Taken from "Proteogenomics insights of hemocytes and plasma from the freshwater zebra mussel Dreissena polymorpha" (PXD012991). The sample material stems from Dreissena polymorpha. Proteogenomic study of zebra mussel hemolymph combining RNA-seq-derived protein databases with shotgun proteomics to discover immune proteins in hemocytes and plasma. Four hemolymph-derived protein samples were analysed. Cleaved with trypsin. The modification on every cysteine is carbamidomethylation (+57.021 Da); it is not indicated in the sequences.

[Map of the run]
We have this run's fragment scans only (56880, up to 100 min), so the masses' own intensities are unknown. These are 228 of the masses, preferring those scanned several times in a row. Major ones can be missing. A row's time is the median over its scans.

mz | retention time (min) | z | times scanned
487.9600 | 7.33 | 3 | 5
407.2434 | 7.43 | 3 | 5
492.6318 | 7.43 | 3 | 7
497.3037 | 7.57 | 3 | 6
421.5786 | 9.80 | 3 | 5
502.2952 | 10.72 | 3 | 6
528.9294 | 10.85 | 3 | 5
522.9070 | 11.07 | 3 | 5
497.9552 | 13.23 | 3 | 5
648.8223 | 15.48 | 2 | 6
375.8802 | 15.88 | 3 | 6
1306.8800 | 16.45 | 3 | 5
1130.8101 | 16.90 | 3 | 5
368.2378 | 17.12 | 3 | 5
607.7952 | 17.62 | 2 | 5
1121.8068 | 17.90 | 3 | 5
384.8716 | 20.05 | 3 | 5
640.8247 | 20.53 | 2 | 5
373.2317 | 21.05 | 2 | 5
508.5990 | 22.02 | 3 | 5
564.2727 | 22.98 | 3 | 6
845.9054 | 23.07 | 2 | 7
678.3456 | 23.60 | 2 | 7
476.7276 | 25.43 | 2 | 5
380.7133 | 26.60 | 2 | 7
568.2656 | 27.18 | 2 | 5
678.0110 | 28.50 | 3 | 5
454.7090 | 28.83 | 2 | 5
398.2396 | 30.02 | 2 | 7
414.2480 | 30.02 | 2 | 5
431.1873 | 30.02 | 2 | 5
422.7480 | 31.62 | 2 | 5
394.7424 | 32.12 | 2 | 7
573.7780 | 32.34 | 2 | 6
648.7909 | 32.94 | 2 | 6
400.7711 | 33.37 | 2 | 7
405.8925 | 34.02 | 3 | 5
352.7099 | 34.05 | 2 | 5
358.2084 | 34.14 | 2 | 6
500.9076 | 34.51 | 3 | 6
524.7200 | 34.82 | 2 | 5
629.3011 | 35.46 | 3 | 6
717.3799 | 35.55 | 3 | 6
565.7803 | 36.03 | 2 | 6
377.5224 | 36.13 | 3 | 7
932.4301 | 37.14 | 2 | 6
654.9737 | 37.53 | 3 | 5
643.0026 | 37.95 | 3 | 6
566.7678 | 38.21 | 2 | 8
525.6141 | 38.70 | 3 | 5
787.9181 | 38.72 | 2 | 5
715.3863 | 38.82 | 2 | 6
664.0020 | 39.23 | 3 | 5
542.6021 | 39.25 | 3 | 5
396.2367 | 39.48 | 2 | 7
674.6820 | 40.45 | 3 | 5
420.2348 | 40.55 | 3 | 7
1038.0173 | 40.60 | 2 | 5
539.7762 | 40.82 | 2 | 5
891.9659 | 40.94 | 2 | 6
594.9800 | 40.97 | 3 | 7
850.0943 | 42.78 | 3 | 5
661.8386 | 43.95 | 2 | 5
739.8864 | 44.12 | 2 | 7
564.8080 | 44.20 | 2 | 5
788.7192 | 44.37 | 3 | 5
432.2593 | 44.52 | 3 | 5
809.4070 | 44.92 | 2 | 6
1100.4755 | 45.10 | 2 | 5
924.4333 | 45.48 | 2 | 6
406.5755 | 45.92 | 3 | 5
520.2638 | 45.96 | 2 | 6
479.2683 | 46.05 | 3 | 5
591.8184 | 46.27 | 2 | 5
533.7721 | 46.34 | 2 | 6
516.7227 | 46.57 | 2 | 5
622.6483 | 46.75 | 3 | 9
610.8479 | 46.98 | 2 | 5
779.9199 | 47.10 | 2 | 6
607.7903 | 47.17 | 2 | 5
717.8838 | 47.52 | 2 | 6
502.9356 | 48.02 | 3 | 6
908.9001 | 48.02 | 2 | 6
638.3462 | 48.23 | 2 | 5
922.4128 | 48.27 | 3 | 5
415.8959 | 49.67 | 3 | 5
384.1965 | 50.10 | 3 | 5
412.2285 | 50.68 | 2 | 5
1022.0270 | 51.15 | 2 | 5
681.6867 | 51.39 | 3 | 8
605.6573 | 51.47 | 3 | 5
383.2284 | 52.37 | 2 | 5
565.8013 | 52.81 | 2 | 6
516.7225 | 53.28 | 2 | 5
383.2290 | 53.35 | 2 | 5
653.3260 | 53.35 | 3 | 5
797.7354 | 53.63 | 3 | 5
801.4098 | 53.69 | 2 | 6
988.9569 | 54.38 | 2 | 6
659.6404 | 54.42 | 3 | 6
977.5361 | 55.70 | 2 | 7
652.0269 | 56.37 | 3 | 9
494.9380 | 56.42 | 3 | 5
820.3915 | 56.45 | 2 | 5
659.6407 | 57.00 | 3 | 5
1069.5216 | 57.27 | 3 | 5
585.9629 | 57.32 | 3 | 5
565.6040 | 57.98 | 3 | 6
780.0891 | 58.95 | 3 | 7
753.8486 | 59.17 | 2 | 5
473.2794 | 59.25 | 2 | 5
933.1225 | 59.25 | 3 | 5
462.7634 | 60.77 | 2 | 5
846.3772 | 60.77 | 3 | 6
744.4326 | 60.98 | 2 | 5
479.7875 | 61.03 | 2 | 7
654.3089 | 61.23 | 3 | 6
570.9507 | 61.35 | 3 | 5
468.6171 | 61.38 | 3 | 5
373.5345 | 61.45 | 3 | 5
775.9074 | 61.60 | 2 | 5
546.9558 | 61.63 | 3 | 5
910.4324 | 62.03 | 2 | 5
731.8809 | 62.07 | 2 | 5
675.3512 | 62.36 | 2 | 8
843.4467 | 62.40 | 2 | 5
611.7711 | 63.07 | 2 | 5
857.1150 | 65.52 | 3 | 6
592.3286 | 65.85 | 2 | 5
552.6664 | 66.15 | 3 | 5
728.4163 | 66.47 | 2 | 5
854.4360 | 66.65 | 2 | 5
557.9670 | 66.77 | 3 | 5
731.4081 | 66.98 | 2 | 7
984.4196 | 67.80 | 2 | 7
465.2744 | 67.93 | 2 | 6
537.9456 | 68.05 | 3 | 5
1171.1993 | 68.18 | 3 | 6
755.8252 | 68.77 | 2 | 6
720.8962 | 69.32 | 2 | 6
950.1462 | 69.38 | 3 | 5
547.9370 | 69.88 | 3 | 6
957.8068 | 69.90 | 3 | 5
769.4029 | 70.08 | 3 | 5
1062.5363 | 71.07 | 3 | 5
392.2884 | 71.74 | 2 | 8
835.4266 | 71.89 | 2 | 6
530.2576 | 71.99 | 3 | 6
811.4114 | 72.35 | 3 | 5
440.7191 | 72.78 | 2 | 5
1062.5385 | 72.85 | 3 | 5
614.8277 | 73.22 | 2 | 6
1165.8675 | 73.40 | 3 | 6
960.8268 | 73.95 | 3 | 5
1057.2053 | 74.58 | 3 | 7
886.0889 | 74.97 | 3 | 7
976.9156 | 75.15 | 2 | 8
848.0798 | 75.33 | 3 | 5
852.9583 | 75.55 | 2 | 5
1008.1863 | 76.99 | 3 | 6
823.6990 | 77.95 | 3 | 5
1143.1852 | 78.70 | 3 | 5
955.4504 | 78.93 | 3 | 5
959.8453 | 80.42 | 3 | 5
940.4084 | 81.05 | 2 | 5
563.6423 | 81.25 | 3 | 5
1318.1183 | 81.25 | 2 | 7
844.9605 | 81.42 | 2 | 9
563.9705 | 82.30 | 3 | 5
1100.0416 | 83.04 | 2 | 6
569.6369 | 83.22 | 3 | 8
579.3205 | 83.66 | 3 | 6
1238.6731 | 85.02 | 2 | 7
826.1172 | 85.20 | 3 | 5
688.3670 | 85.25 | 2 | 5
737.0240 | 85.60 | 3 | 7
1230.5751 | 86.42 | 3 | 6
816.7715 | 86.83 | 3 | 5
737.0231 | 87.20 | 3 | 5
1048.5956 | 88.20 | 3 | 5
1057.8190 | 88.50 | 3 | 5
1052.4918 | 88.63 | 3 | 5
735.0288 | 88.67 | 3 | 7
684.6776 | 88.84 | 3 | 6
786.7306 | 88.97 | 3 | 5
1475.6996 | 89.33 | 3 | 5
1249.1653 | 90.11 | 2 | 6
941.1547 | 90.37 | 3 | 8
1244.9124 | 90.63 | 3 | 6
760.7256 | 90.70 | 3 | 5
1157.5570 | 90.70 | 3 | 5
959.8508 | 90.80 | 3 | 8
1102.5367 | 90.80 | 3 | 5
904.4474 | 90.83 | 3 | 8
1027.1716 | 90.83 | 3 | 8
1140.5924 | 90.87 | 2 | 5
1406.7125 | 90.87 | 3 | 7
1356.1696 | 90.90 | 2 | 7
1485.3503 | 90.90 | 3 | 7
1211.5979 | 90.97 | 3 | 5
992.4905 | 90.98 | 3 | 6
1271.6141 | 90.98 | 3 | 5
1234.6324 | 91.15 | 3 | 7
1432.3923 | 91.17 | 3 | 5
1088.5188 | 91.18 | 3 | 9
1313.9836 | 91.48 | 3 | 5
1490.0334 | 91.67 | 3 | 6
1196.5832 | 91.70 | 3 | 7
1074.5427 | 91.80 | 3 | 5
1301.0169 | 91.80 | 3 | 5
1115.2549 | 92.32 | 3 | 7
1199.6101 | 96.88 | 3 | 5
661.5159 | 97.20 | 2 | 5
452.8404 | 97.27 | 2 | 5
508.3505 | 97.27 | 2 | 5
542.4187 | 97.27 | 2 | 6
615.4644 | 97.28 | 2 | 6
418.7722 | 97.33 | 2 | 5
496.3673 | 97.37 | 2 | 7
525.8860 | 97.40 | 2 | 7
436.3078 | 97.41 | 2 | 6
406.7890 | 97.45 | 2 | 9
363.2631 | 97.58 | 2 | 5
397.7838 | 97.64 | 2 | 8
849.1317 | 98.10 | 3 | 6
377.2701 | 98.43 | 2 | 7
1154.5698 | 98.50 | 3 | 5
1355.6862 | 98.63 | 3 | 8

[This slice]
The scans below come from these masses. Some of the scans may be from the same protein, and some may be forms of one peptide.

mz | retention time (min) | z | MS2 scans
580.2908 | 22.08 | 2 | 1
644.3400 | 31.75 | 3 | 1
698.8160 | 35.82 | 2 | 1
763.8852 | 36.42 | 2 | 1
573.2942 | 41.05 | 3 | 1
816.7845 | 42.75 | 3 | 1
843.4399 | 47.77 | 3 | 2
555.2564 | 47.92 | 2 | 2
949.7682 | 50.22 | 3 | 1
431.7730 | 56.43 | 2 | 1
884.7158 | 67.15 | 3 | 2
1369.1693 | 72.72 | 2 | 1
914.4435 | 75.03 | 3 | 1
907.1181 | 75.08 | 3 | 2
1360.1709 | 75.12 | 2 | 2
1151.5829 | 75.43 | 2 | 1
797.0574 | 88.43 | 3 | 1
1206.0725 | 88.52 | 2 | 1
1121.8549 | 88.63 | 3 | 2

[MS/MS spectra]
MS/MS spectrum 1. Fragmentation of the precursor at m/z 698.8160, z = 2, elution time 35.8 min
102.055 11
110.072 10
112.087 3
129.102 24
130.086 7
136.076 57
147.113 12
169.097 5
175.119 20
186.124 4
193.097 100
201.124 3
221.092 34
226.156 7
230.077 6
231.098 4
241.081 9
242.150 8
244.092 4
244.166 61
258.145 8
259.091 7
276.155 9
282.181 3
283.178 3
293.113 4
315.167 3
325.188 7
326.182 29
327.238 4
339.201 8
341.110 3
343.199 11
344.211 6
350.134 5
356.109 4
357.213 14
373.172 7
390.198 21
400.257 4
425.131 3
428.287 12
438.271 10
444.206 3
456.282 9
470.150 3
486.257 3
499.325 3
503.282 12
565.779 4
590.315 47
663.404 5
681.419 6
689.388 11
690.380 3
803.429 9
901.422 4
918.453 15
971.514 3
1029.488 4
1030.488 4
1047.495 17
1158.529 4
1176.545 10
Peptide call: GYEEDNVSLNEK, 99%
Source protein: protein-tyrosine-phosphatase (DPMN_129970, A0A9D4JXX9)
Assignments: 102.055 immonium E, 129.102 y1-H2O, 130.086 y1-NH3, 136.076 immonium Y, 147.113 y1, 193.097 a2, 201.124 int. SL, 221.092 b2, 230.077 int. DN, 231.098 int. EE-CO, 241.081 int. EE-H2O, 244.092 int. NE, 258.145 y2-H2O, 259.091 int. EE, 276.155 y2, 293.113 int. YE, 315.167 int. SLN, 350.134 b3, 373.172 y3-NH3, 390.198 y3, 444.206 int. SLNE, 486.257 y4-NH3, 503.282 y4, 590.315 y5, 689.388 y6, 803.429 y7, 901.422 y8-NH3, 918.453 y8, 1029.488 y9-H2O, 1030.488 y9-H2O iso1, 1047.495 y9, 1158.529 y10-H2O, 1176.545 y10

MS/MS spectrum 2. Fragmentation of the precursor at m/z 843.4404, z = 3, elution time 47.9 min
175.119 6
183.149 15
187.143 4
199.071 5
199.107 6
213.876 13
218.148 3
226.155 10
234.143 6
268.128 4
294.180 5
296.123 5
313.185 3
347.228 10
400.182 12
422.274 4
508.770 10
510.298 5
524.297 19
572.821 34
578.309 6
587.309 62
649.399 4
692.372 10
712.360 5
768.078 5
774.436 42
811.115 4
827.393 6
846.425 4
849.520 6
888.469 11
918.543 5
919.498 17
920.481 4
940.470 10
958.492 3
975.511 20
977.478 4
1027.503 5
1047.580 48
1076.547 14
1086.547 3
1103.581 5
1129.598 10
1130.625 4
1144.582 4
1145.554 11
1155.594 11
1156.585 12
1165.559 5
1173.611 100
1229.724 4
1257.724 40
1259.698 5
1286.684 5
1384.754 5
Peptide call: KPPVVQTVS[Phospho]EPLPTSNPSKDLSK, 95%
Source protein: protein-tyrosine-phosphatase (DPMN_129970, A0A9D4JXX9)
Assignments: 199.107 int. PT, 226.155 b2, 234.143 y2, 294.180 int. PPV, 313.185 int. PSK, 347.228 y3, 400.182 int. PTSN, 422.274 b4, 508.770 b9++, 524.297 b10-H3PO4++, 572.821 b11-H3PO4++, 578.309 y11-H2O++, 587.309 y11++, 649.399 b6, 692.372 y13++, 774.436 y7, 849.520 b8, 888.469 y8, 918.543 b9-H3PO4, 940.470 y17++, 958.492 y9-NH3, 975.511 y9, 1047.580 b10-H3PO4, 1076.547 y10, 1145.554 b10, 1155.594 y11-H2O, 1156.585 y11-NH3, 1173.611 y11, 1257.724 b12-H3PO4, 1286.684 y12

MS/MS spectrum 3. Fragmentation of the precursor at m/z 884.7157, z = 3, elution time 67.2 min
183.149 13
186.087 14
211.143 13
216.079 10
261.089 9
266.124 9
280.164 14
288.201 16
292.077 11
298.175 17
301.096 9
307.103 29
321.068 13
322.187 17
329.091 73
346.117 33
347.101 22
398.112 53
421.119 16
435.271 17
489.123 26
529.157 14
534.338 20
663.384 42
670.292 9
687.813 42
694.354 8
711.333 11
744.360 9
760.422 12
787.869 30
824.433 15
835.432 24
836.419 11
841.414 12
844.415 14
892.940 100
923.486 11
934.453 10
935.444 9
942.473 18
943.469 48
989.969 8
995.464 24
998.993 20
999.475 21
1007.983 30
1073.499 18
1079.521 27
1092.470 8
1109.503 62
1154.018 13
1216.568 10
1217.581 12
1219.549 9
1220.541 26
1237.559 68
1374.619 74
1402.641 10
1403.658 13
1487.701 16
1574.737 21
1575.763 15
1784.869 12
Peptide call: EGCCMETPLSLHQNCGDEVLFR, 99%
Source protein: Transglutaminase-like domain-containing protein (DPMN_165243, A0A9D4EVQ6)
Assignments: 183.149 int. PL-CO, 211.143 int. PL, 261.089 int. ME, 266.124 int. HQ, 280.164 int. PLS-H2O, 292.077 int. CM, 298.175 int. PLS, 321.068 int. CC, 322.187 y2, 329.091 b3-H2O, 347.101 b3, 421.119 int. CME, 435.271 y3, 489.123 b4-H2O, 534.338 y4, 663.384 y5, 687.813 y11++, 744.360 y12++, 787.869 y13++, 835.432 y7, 844.415 y14++, 892.940 y15++, 934.453 y16-H2O++, 943.469 y16++, 995.464 y8, 999.475 y17-NH3++, 1007.983 y17++, 1073.499 y18++, 1092.470 y9-NH3, 1109.503 y9, 1219.549 y10-H2O, 1220.541 y10-NH3, 1237.559 y10, 1374.619 y11, 1487.701 y12, 1574.737 y13, 1784.869 y15

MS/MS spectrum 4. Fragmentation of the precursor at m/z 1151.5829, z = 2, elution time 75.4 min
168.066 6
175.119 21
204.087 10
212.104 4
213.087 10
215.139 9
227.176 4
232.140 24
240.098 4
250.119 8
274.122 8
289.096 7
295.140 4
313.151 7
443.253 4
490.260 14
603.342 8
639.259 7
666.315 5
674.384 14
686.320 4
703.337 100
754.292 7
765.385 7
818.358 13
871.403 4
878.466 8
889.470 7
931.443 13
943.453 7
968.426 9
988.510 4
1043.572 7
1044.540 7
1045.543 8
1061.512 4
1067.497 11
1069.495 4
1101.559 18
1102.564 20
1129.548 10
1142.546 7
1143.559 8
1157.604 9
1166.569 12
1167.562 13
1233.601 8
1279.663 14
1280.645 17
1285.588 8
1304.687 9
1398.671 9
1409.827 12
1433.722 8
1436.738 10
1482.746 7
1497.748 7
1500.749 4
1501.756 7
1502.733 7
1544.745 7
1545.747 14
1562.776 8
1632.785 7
Peptide call: ILEQQQEEFNQQIALSLDR, 99%
Source protein: Splicing factor, arginine/serine-rich 15 (DPMN_054160, A0A9D4CMP4)
Assignments: 175.119 y1, 227.176 b2, 490.260 y4, 603.342 y5, 674.384 y6, 1043.572 y9, 1304.687 y11, 1433.722 y12, 1544.745 y13-H2O, 1545.747 y13-NH3, 1562.776 y13

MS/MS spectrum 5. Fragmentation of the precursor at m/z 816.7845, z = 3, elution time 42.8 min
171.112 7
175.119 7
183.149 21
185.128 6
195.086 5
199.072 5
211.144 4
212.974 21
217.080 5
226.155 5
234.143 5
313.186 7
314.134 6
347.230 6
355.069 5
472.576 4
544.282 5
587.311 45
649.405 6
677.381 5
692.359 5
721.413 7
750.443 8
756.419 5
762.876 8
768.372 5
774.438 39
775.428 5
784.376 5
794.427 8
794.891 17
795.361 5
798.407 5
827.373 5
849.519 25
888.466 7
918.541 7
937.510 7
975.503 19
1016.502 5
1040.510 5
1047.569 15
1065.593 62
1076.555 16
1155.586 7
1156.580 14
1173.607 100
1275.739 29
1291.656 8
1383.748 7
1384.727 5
Relative to scan 2, this peptide measures about 79.97 Da lighter. The peaks in common include scan 2's y2, y3, y7, y8, y9, y10, y11 and y11++. Moved by the same mass: that scan's b10 to 1065.593.
Peptide call: KPPVVQTVSEPLPTSNPSKDLSK, 99%
Source protein: protein-tyrosine-phosphatase (DPMN_129970, A0A9D4JXX9)
Assignments: 183.149 int. PL-CO, 199.072 int. SE-H2O, 211.144 int. PL, 217.080 int. SE, 226.155 b2, 234.143 y2, 313.186 int. PSK, 314.134 int. SEP, 347.230 y3, 587.311 y11++, 649.405 b6, 677.381 y6, 750.443 b7, 756.419 y7-H2O, 774.438 y7, 849.519 b8, 888.466 y8, 918.541 b9-H2O, 975.503 y9, 1047.569 b10-H2O, 1065.593 b10, 1076.555 y10, 1155.586 y11-H2O, 1156.580 y11-NH3, 1173.607 y11, 1275.739 b12, 1383.748 y13

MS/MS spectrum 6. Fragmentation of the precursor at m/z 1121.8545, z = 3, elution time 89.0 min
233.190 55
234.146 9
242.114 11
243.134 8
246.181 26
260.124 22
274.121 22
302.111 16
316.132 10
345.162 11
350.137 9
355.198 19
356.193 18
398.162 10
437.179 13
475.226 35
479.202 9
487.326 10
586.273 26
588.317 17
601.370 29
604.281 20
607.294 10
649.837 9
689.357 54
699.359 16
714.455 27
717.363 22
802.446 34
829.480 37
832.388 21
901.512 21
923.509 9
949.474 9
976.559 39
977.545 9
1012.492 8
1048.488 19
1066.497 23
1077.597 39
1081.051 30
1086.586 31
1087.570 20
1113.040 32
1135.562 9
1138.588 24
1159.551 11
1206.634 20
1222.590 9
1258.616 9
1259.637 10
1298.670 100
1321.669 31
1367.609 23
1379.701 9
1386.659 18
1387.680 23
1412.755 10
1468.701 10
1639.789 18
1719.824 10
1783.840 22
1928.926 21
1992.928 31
Peptide call: TGTICAIDYAWDVLGSGNM[Oxidation]DETFDLNQIVK with an M+1 precursor, 95%
Source protein: protein-tyrosine-phosphatase (DPMN_129970, A0A9D4JXX9)
Assignments: 242.114 b3-H2O, 246.181 y2, 260.124 b3, 345.162 int. ICA, 350.137 int. DYA, 355.198 b4-H2O, 356.193 int. LNQ, 487.326 y4, 586.273 b6-H2O, 601.370 y5, 604.281 b6, 699.359 b7-H2O, 714.455 y6, 717.363 b7, 829.480 y7, 832.388 b8, 976.559 y8, 1048.488 b10-H2O, 1066.497 b10, 1077.597 y9, 1206.634 y10, 1321.669 y11, 1367.609 b12, 1468.701 y12, 1639.789 y14, 1719.824 y16-CH4SO, 1783.840 y16

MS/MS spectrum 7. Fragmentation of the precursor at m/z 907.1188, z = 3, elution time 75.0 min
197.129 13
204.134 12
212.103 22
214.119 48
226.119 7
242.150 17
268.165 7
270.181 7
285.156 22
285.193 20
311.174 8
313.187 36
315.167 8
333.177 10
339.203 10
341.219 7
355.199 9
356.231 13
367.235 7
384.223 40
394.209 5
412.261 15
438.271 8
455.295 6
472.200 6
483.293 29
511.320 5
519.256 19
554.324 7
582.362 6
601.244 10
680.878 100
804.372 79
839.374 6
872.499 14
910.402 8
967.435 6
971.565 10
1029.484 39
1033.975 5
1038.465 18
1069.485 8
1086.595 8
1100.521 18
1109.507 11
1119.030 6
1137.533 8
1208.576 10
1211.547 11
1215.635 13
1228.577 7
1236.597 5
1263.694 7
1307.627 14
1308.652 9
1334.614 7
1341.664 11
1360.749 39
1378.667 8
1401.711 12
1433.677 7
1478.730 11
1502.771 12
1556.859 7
Peptide call: AAAVAVVAGDEWTHLQAPQPGMWEGK, 99%
Source protein: Transglutaminase-like domain-containing protein (DPMN_165243, A0A9D4EVQ6)
Assignments: 204.134 y2, 214.119 b3, 226.119 int. PQ, 242.150 int. LQ, 270.181 int. VAV, 285.193 a4, 313.187 b4, 315.167 y3-H2O, 333.177 y3, 341.219 int. AVAV, 356.231 a5, 384.223 b5, 394.209 int. APQP, 455.295 a6, 472.200 int. PGMW, 483.293 b6, 519.256 y4, 582.362 b7, 601.244 int. PGMWE, 804.372 y7, 1029.484 y9, 1033.975 y18++, 1069.485 y19++, 1100.521 y10, 1119.030 y20++, 1211.547 y11-NH3, 1228.577 y11, 1341.664 y12, 1378.667 b14, 1478.730 y13

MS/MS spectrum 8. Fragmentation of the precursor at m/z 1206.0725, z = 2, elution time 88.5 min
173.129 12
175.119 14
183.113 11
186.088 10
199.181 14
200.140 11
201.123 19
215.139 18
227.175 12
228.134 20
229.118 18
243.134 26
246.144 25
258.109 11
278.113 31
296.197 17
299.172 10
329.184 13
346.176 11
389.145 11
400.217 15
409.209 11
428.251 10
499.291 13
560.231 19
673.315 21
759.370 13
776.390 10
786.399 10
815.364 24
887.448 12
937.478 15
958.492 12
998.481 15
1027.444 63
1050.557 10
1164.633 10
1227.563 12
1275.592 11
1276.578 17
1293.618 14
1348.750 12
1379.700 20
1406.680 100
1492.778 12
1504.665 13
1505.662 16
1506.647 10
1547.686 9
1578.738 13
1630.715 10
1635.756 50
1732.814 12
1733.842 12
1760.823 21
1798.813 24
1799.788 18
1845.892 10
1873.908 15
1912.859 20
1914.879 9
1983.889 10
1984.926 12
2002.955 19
Peptide call: VTLNANYGGDPTSYATLLEYNI and a sodium ion in place of a proton (+21.982 Da), position not fixed by the fragments, 90%
Source protein: Transglutaminase-like domain-containing protein (DPMN_165243, A0A9D4EVQ6)
Assignments: 173.129 a2, 183.113 b2-H2O, 186.088 int. NA, 199.181 int. LL-CO, 201.123 b2, 215.139 int. TL, 227.175 int. LL, 228.134 y2-H2O, 229.118 y2-NH3, 246.144 y2, 278.113 int. NY, 296.197 b3-H2O, 299.172 int. LNA, 329.184 int. TLN, 400.217 int. TLNA, 409.209 y3, 428.251 b4, 499.291 b5, 560.231 y4, 673.315 y5, 759.370 b7-NH3, 776.390 b7, 786.399 y6, 887.448 y7, 958.492 y8, 1406.680 y12, 1504.665 y13-NH3, 1505.662 y13-NH3 iso1, 1578.738 y14, 1635.756 y15, 1798.813 y16, 1912.859 y17, 1983.889 y18, 1984.926 b19-H2O, 2002.955 b19

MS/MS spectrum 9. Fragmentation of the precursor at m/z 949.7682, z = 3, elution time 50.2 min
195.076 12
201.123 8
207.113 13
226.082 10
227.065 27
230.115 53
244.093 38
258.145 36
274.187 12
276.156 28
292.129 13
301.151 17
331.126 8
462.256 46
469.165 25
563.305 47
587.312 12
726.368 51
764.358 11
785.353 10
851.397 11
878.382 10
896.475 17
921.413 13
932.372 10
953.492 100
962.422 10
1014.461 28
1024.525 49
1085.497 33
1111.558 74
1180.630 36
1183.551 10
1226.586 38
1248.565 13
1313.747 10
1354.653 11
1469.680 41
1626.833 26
Peptide call: TQAGKDYSYAYQDQDSAGGLYTSVEK with an M+2 precursor, 99%
Source protein: protein-tyrosine-phosphatase (DPMN_129970, A0A9D4JXX9)
Assignments: 230.115 b2, 244.093 int. QD, 258.145 y2-H2O, 276.156 y2, 292.129 int. YQ, 301.151 b3, 331.126 int. QDS, 462.256 y4, 563.305 y5, 726.368 y6, 764.358 b7, 851.397 b8, 896.475 y8, 953.492 y9, 1014.461 b9, 1024.525 y10, 1085.497 b10, 1111.558 y11, 1226.586 y12, 1248.565 b11, 1354.653 y13, 1469.680 y14

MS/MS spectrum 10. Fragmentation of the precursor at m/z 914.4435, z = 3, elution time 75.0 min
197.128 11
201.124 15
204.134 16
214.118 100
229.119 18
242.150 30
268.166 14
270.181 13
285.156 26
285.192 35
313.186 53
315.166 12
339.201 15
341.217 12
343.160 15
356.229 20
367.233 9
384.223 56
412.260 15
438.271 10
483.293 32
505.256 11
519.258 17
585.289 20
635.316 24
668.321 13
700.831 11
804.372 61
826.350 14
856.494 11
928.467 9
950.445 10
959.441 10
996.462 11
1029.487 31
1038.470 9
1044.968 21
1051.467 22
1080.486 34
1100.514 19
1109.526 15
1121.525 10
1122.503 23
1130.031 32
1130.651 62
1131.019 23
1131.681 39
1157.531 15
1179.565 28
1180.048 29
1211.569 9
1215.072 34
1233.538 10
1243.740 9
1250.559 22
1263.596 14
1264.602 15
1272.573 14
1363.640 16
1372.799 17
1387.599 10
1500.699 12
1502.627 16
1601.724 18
Peptide call: no confident match

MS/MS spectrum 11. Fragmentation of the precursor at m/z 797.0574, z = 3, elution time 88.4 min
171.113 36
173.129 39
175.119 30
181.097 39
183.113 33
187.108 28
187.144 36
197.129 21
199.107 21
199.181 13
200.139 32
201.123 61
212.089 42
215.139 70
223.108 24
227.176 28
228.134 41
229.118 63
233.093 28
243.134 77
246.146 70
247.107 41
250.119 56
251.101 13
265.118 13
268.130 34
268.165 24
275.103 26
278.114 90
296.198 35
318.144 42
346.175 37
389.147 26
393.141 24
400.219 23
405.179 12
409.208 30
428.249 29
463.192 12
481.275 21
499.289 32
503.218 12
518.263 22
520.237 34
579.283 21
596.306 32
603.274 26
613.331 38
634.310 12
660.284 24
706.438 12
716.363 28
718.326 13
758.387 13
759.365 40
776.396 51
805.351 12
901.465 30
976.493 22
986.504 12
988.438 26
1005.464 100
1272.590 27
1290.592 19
Compared with scan 8, this peptide measures about 21.98 Da lighter. The peaks in common include scan 8's b2, b4, b5, b7, y2 and y3.
Peptide call: VTLNANYGGDPTSYATLLEYNI, 90%
Source protein: Transglutaminase-like domain-containing protein (DPMN_165243, A0A9D4EVQ6)
Assignments: 173.129 a2, 183.113 b2-H2O, 201.123 b2, 228.134 y2-H2O, 229.118 y2-NH3, 246.146 y2, 278.114 int. YGG, 296.198 b3-H2O, 393.141 int. YGGD, 400.219 int. TLNA, 409.208 y3, 428.249 b4, 463.192 int. NANY, 481.275 b5-H2O, 499.289 b5, 520.237 y4-H2O, 596.306 b6-NH3, 613.331 b6, 634.310 y5-NH3, 758.387 b7-H2O, 759.365 b7-NH3, 776.396 b7, 988.438 b10-NH3, 1005.464 b10, 1272.590 b13-H2O, 1290.592 b13

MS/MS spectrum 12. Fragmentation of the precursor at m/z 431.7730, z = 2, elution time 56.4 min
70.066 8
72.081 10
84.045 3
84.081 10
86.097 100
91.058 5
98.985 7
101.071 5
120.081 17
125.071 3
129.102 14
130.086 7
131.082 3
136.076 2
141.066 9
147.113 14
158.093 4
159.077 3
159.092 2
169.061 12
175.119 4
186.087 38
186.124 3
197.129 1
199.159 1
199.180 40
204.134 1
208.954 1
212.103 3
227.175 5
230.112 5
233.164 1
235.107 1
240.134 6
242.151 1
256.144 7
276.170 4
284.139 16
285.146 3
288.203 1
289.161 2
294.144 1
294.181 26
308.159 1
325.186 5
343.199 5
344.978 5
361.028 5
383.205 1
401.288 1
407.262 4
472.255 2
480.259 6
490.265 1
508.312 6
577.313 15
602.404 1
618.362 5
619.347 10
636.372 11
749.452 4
Peptide call: LIQTLFK, 98%
Source protein: protein-tyrosine-phosphatase (DPMN_129970, A0A9D4JXX9)
Assignments: 84.045 immonium Q-NH3, 84.081 immonium K-NH3, 86.097 immonium L/I, 101.071 immonium Q, 120.081 immonium F, 129.102 y1-H2O, 130.086 y1-NH3, 147.113 y1, 199.180 a2, 212.103 int. QT-H2O, 227.175 b2, 230.112 int. QT, 242.151 int. IQ, 276.170 y2-H2O, 294.181 y2, 325.186 int. IQT-H2O, 343.199 int. IQT, 407.262 y3, 490.265 int. QTLF, 508.312 y4, 618.362 y5-H2O, 619.347 y5-NH3, 636.372 y5, 749.452 y6

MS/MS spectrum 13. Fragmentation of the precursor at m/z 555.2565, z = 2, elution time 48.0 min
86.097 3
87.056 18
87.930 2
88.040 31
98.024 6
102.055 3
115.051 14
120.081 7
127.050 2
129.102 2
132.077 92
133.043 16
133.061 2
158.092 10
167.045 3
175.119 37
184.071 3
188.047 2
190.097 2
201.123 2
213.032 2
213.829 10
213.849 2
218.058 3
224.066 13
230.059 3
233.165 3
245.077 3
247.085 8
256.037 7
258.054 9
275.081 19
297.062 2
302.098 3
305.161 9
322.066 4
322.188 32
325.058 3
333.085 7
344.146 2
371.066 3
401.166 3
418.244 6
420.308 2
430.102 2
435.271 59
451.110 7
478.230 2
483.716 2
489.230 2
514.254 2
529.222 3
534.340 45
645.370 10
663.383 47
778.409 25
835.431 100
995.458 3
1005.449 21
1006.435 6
Against scan 3, the neutral mass is about 1542.63 Da lighter. Recurring here: scan 3's y2, y3, y4, y5, y7 and y8.
Peptide call: NCGDEVLFR, 99%
Source protein: Transglutaminase-like domain-containing protein (DPMN_165243, A0A9D4EVQ6)
Assignments: 86.097 immonium L/I, 87.056 a1, 88.040 immonium D, 102.055 immonium E, 120.081 immonium F, 133.043 immonium C(cam), 158.092 y1-NH3, 175.119 y1, 218.058 int. CG, 245.077 int. DE, 247.085 a2, 258.054 b2-NH3, 275.081 b2, 302.098 int. GDE, 305.161 y2-NH3, 322.188 y2, 333.085 int. CGD, 344.146 int. DEV, 401.166 int. GDEV, 418.244 y3-NH3, 430.102 b4-NH3, 435.271 y3, 489.230 y8-H2O++, 534.340 y4, 645.370 y5-H2O, 663.383 y5, 778.409 y6, 835.431 y7, 995.458 y8

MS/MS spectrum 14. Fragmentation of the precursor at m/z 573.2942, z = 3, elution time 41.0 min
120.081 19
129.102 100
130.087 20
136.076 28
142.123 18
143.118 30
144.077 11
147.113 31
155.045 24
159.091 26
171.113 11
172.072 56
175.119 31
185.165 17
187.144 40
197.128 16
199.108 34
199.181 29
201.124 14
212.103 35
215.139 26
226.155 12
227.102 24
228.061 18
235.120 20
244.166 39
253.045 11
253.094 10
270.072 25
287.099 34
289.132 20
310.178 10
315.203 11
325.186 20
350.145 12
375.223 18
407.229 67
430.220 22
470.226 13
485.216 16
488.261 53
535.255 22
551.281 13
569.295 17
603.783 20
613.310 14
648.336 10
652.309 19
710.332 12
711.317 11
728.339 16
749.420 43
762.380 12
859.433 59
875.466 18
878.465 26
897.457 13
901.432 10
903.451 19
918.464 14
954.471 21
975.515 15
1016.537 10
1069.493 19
Peptide call: ITLSPHDGPPMEQAPK, 90%
Source protein: protein-tyrosine-phosphatase (DPMN_129970, A0A9D4JXX9)
Assignments: 129.102 y1-H2O, 130.087 y1-NH3, 147.113 y1, 187.144 a2, 197.128 b2-H2O, 215.139 b2, 226.155 y2-H2O, 244.166 y2, 315.203 y3, 325.186 b6++, 350.145 int. PHD, 535.255 y10++, 603.783 y11++, 652.309 y12++, 897.457 y8, 918.464 b9, 954.471 y9, 1069.493 y10
Likely co-fragmented peptide: NGDPNLCKDL, 2+, precursor 573.27. Ions: 172.072 b2, 287.099 b3, 375.223 y3, 648.336 y5, 762.380 y6, 859.433 y7

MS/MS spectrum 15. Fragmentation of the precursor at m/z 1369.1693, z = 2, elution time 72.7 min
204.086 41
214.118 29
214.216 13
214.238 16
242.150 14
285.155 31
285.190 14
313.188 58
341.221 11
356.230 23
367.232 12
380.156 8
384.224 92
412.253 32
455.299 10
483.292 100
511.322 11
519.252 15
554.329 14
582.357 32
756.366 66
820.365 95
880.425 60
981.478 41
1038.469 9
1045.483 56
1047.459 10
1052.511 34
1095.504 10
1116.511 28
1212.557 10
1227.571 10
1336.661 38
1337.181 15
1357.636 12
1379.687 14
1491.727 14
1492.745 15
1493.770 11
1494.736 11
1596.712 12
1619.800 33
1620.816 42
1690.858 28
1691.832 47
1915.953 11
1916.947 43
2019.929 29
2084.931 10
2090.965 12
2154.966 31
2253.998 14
Peptide call: AAAVAVVAGDEWTHLQAPQPGM[Oxidation]WEGK with an M+2 precursor, 70%; alternatively AAAVAVVAGDEWTHLQ[Deamidated]APQPGM[Oxidation]WEGK with an M+1 precursor, 10%; alternatively AAAVAVVAGDEWTHLQAPQP[Oxidation]GMWEGK with an M+2 precursor, 10%
Source protein: Transglutaminase-like domain-containing protein (DPMN_165243, A0A9D4EVQ6)
Assignments for the leading candidate: 214.118 b3, 242.150 int. LQ, 285.190 a4, 313.188 b4, 356.230 a5, 384.224 b5, 455.299 a6, 483.292 b6, 519.252 y4, 582.357 b7, 756.366 y7-CH4SO, 820.365 y7, 981.478 y9-CH4SO, 1045.483 y9, 1052.511 y10-CH4SO, 1116.511 y10, 1357.636 y12, 1494.736 y13, 1619.800 b16, 1620.816 b16 iso1, 1690.858 b17, 1915.953 b19, 1916.947 b19 iso1

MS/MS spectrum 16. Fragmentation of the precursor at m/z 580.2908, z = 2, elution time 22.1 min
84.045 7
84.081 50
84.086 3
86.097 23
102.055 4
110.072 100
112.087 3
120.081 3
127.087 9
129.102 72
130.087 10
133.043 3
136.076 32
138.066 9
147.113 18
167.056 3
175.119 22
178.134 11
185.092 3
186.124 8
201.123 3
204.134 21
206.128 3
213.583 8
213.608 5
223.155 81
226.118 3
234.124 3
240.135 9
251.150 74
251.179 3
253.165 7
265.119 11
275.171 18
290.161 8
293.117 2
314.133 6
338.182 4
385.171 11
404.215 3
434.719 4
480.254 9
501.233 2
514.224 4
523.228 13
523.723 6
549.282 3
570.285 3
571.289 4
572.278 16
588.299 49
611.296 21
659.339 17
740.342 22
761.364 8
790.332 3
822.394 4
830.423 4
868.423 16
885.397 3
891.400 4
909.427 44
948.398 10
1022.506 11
Peptide call: HLSYAPSEAGK, 99%
Source protein: protein-tyrosine-phosphatase (DPMN_129970, A0A9D4JXX9)
Assignments: 84.045 immonium E-H2O, 84.081 immonium K-NH3, 86.097 immonium L/I, 102.055 immonium E, 110.072 immonium H, 129.102 y1-H2O, 130.087 y1-NH3, 136.076 immonium Y, 147.113 y1, 185.092 int. PS, 186.124 y2-H2O, 201.123 int. LS, 204.134 y2, 223.155 a2, 251.150 b2, 275.171 y3, 314.133 int. PSE, 338.182 b3, 385.171 int. APSE, 404.215 y4, 570.285 y6-H2O, 571.289 precursor-H2O++, 572.278 b5, 588.299 y6, 659.339 y7, 822.394 y8, 885.397 b8, 909.427 y9, 1022.506 y10

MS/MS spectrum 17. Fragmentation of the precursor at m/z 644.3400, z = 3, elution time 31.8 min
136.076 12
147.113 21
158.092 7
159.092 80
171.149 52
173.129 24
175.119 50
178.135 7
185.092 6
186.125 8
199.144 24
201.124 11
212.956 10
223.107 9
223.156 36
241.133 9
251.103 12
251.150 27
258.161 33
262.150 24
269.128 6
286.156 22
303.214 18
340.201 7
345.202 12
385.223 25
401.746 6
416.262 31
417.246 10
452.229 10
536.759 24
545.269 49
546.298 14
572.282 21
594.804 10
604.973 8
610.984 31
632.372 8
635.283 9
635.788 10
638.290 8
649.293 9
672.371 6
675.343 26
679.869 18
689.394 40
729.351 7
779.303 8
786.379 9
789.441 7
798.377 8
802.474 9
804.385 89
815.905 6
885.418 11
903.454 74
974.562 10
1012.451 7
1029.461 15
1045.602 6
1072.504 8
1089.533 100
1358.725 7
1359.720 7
Peptide call: HLSYAPSEAGKQNLTSVK with an M+1 precursor, 70%
Source protein: protein-tyrosine-phosphatase (DPMN_129970, A0A9D4JXX9), if the peptide is right
Assignments: 136.076 immonium Y, 147.113 y1, 223.156 a2, 251.150 b2, 572.282 b5, 679.869 y13++, 789.441 y7, 885.418 b8, 974.562 y9, 1045.602 y10, 1358.725 y13, 1359.720 y13 iso1

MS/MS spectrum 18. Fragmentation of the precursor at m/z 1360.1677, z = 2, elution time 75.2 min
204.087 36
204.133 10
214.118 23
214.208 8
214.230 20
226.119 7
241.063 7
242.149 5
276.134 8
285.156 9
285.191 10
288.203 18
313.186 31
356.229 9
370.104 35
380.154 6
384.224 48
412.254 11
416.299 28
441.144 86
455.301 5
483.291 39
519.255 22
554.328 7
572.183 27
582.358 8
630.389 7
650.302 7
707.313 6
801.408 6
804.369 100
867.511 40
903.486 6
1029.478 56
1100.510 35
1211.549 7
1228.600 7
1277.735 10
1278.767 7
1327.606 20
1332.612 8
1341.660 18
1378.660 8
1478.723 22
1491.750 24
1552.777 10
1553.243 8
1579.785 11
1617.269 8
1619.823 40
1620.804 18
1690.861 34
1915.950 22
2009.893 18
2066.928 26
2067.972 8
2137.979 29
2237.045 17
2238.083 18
The same neutral mass as scan 7, at another charge and at about the same time. Shared peaks include that scan's y2, y4, y7, y9, y10, y11, y12 and y13.
Peptide call: AAAVAVVAGDEWTHLQAPQPGMWEGK, 99%
Source protein: Transglutaminase-like domain-containing protein (DPMN_165243, A0A9D4EVQ6)
Assignments: 204.133 y2, 214.118 b3, 226.119 int. PQ, 242.149 int. LQ, 285.191 a4, 313.186 b4, 356.229 a5, 384.224 b5, 483.291 b6, 519.255 y4, 582.358 b7, 650.302 y5, 707.313 y6, 801.408 b16-H2O++, 804.369 y7, 1029.478 y9, 1100.510 y10, 1211.549 y11-NH3, 1228.600 y11, 1341.660 y12, 1378.660 b14, 1478.723 y13, 1491.750 b15, 1579.785 y14, 1619.823 b16, 1690.861 b17, 1915.950 b19, 2009.893 y17, 2066.928 y18, 2137.979 y19, 2237.045 y20

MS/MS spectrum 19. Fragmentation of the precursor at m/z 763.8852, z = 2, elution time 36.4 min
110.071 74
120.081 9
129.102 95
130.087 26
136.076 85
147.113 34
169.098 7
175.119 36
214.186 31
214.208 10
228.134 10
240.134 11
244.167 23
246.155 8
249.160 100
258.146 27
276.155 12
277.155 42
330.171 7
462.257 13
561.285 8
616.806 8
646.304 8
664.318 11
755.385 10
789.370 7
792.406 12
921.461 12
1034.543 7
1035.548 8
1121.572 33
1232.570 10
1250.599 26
Peptide call: YLESLEKSDSVEK, 99%
Source protein: protein-tyrosine-phosphatase (DPMN_129970, A0A9D4JXX9)
Assignments: 129.102 y1-H2O, 130.087 y1-NH3, 136.076 immonium Y, 147.113 y1, 249.160 a2, 258.146 y2-H2O, 276.155 y2, 277.155 b2, 462.257 y4, 561.285 y10++, 616.806 y11-H2O++, 646.304 y6-H2O, 664.318 y6, 792.406 y7, 921.461 y8, 1034.543 y9, 1035.548 y9 iso1, 1121.572 y10, 1250.599 y11

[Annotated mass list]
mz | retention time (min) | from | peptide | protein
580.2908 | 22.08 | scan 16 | HLSYAPSEAGK | protein-tyrosine-phosphatase (A0A9D4JXX9)
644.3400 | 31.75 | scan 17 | HLSYAPSEAGKQNLTSVK with an M+1 precursor (uncertain) | protein-tyrosine-phosphatase (A0A9D4JXX9), if the peptide is right
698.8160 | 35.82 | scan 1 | GYEEDNVSLNEK | protein-tyrosine-phosphatase (A0A9D4JXX9)
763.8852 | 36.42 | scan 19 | YLESLEKSDSVEK | protein-tyrosine-phosphatase (A0A9D4JXX9)
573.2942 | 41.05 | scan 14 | ITLSPHDGPPMEQAPK | protein-tyrosine-phosphatase (A0A9D4JXX9)
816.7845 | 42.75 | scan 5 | KPPVVQTVSEPLPTSNPSKDLSK | protein-tyrosine-phosphatase (A0A9D4JXX9)
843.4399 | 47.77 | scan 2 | KPPVVQTVS[Phospho]EPLPTSNPSKDLSK | protein-tyrosine-phosphatase (A0A9D4JXX9)
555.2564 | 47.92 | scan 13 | NCGDEVLFR | Transglutaminase-like domain-containing protein (A0A9D4EVQ6)
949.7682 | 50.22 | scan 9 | TQAGKDYSYAYQDQDSAGGLYTSVEK with an M+2 precursor | protein-tyrosine-phosphatase (A0A9D4JXX9)
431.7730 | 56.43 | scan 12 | LIQTLFK | protein-tyrosine-phosphatase (A0A9D4JXX9)
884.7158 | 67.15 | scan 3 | EGCCMETPLSLHQNCGDEVLFR | Transglutaminase-like domain-containing protein (A0A9D4EVQ6)
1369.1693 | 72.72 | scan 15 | AAAVAVVAGDEWTHLQAPQPGM[Oxidation]WEGK with an M+2 precursor (modification uncertain) | Transglutaminase-like domain-containing protein (A0A9D4EVQ6)
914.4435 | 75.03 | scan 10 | no label | -
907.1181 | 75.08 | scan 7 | AAAVAVVAGDEWTHLQAPQPGMWEGK | Transglutaminase-like domain-containing protein (A0A9D4EVQ6)
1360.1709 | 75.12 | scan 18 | AAAVAVVAGDEWTHLQAPQPGMWEGK | Transglutaminase-like domain-containing protein (A0A9D4EVQ6)
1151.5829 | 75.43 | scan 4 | ILEQQQEEFNQQIALSLDR | Splicing factor, arginine/serine-rich 15 (A0A9D4CMP4)
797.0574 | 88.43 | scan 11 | VTLNANYGGDPTSYATLLEYNI | Transglutaminase-like domain-containing protein (A0A9D4EVQ6)
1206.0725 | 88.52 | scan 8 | VTLNANYGGDPTSYATLLEYNI and a sodium ion in place of a proton (+21.982 Da), position not fixed by the fragments | Transglutaminase-like domain-containing protein (A0A9D4EVQ6)
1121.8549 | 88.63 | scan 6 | TGTICAIDYAWDVLGSGNM[Oxidation]DETFDLNQIVK with an M+1 precursor | protein-tyrosine-phosphatase (A0A9D4JXX9)

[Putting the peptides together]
- Scans 1, 2, 5, 6, 9, 12, 14, 16 and 19: 8 peptides of protein-tyrosine-phosphatase (DPMN_129970, A0A9D4JXX9). These scans cover residues 123-152, 174-180, 235-250, 338-361, 448-470, 567-592 and 623-634 of its 705 residues. Scan 17 may belong here too.
- Scans 3, 7, 8, 11, 13, 15 and 18: 4 peptides of Transglutaminase-like domain-containing protein (DPMN_165243, A0A9D4EVQ6). These scans cover residues 1213-1234, 1240-1265 and 1278-1299 of its 1299 residues.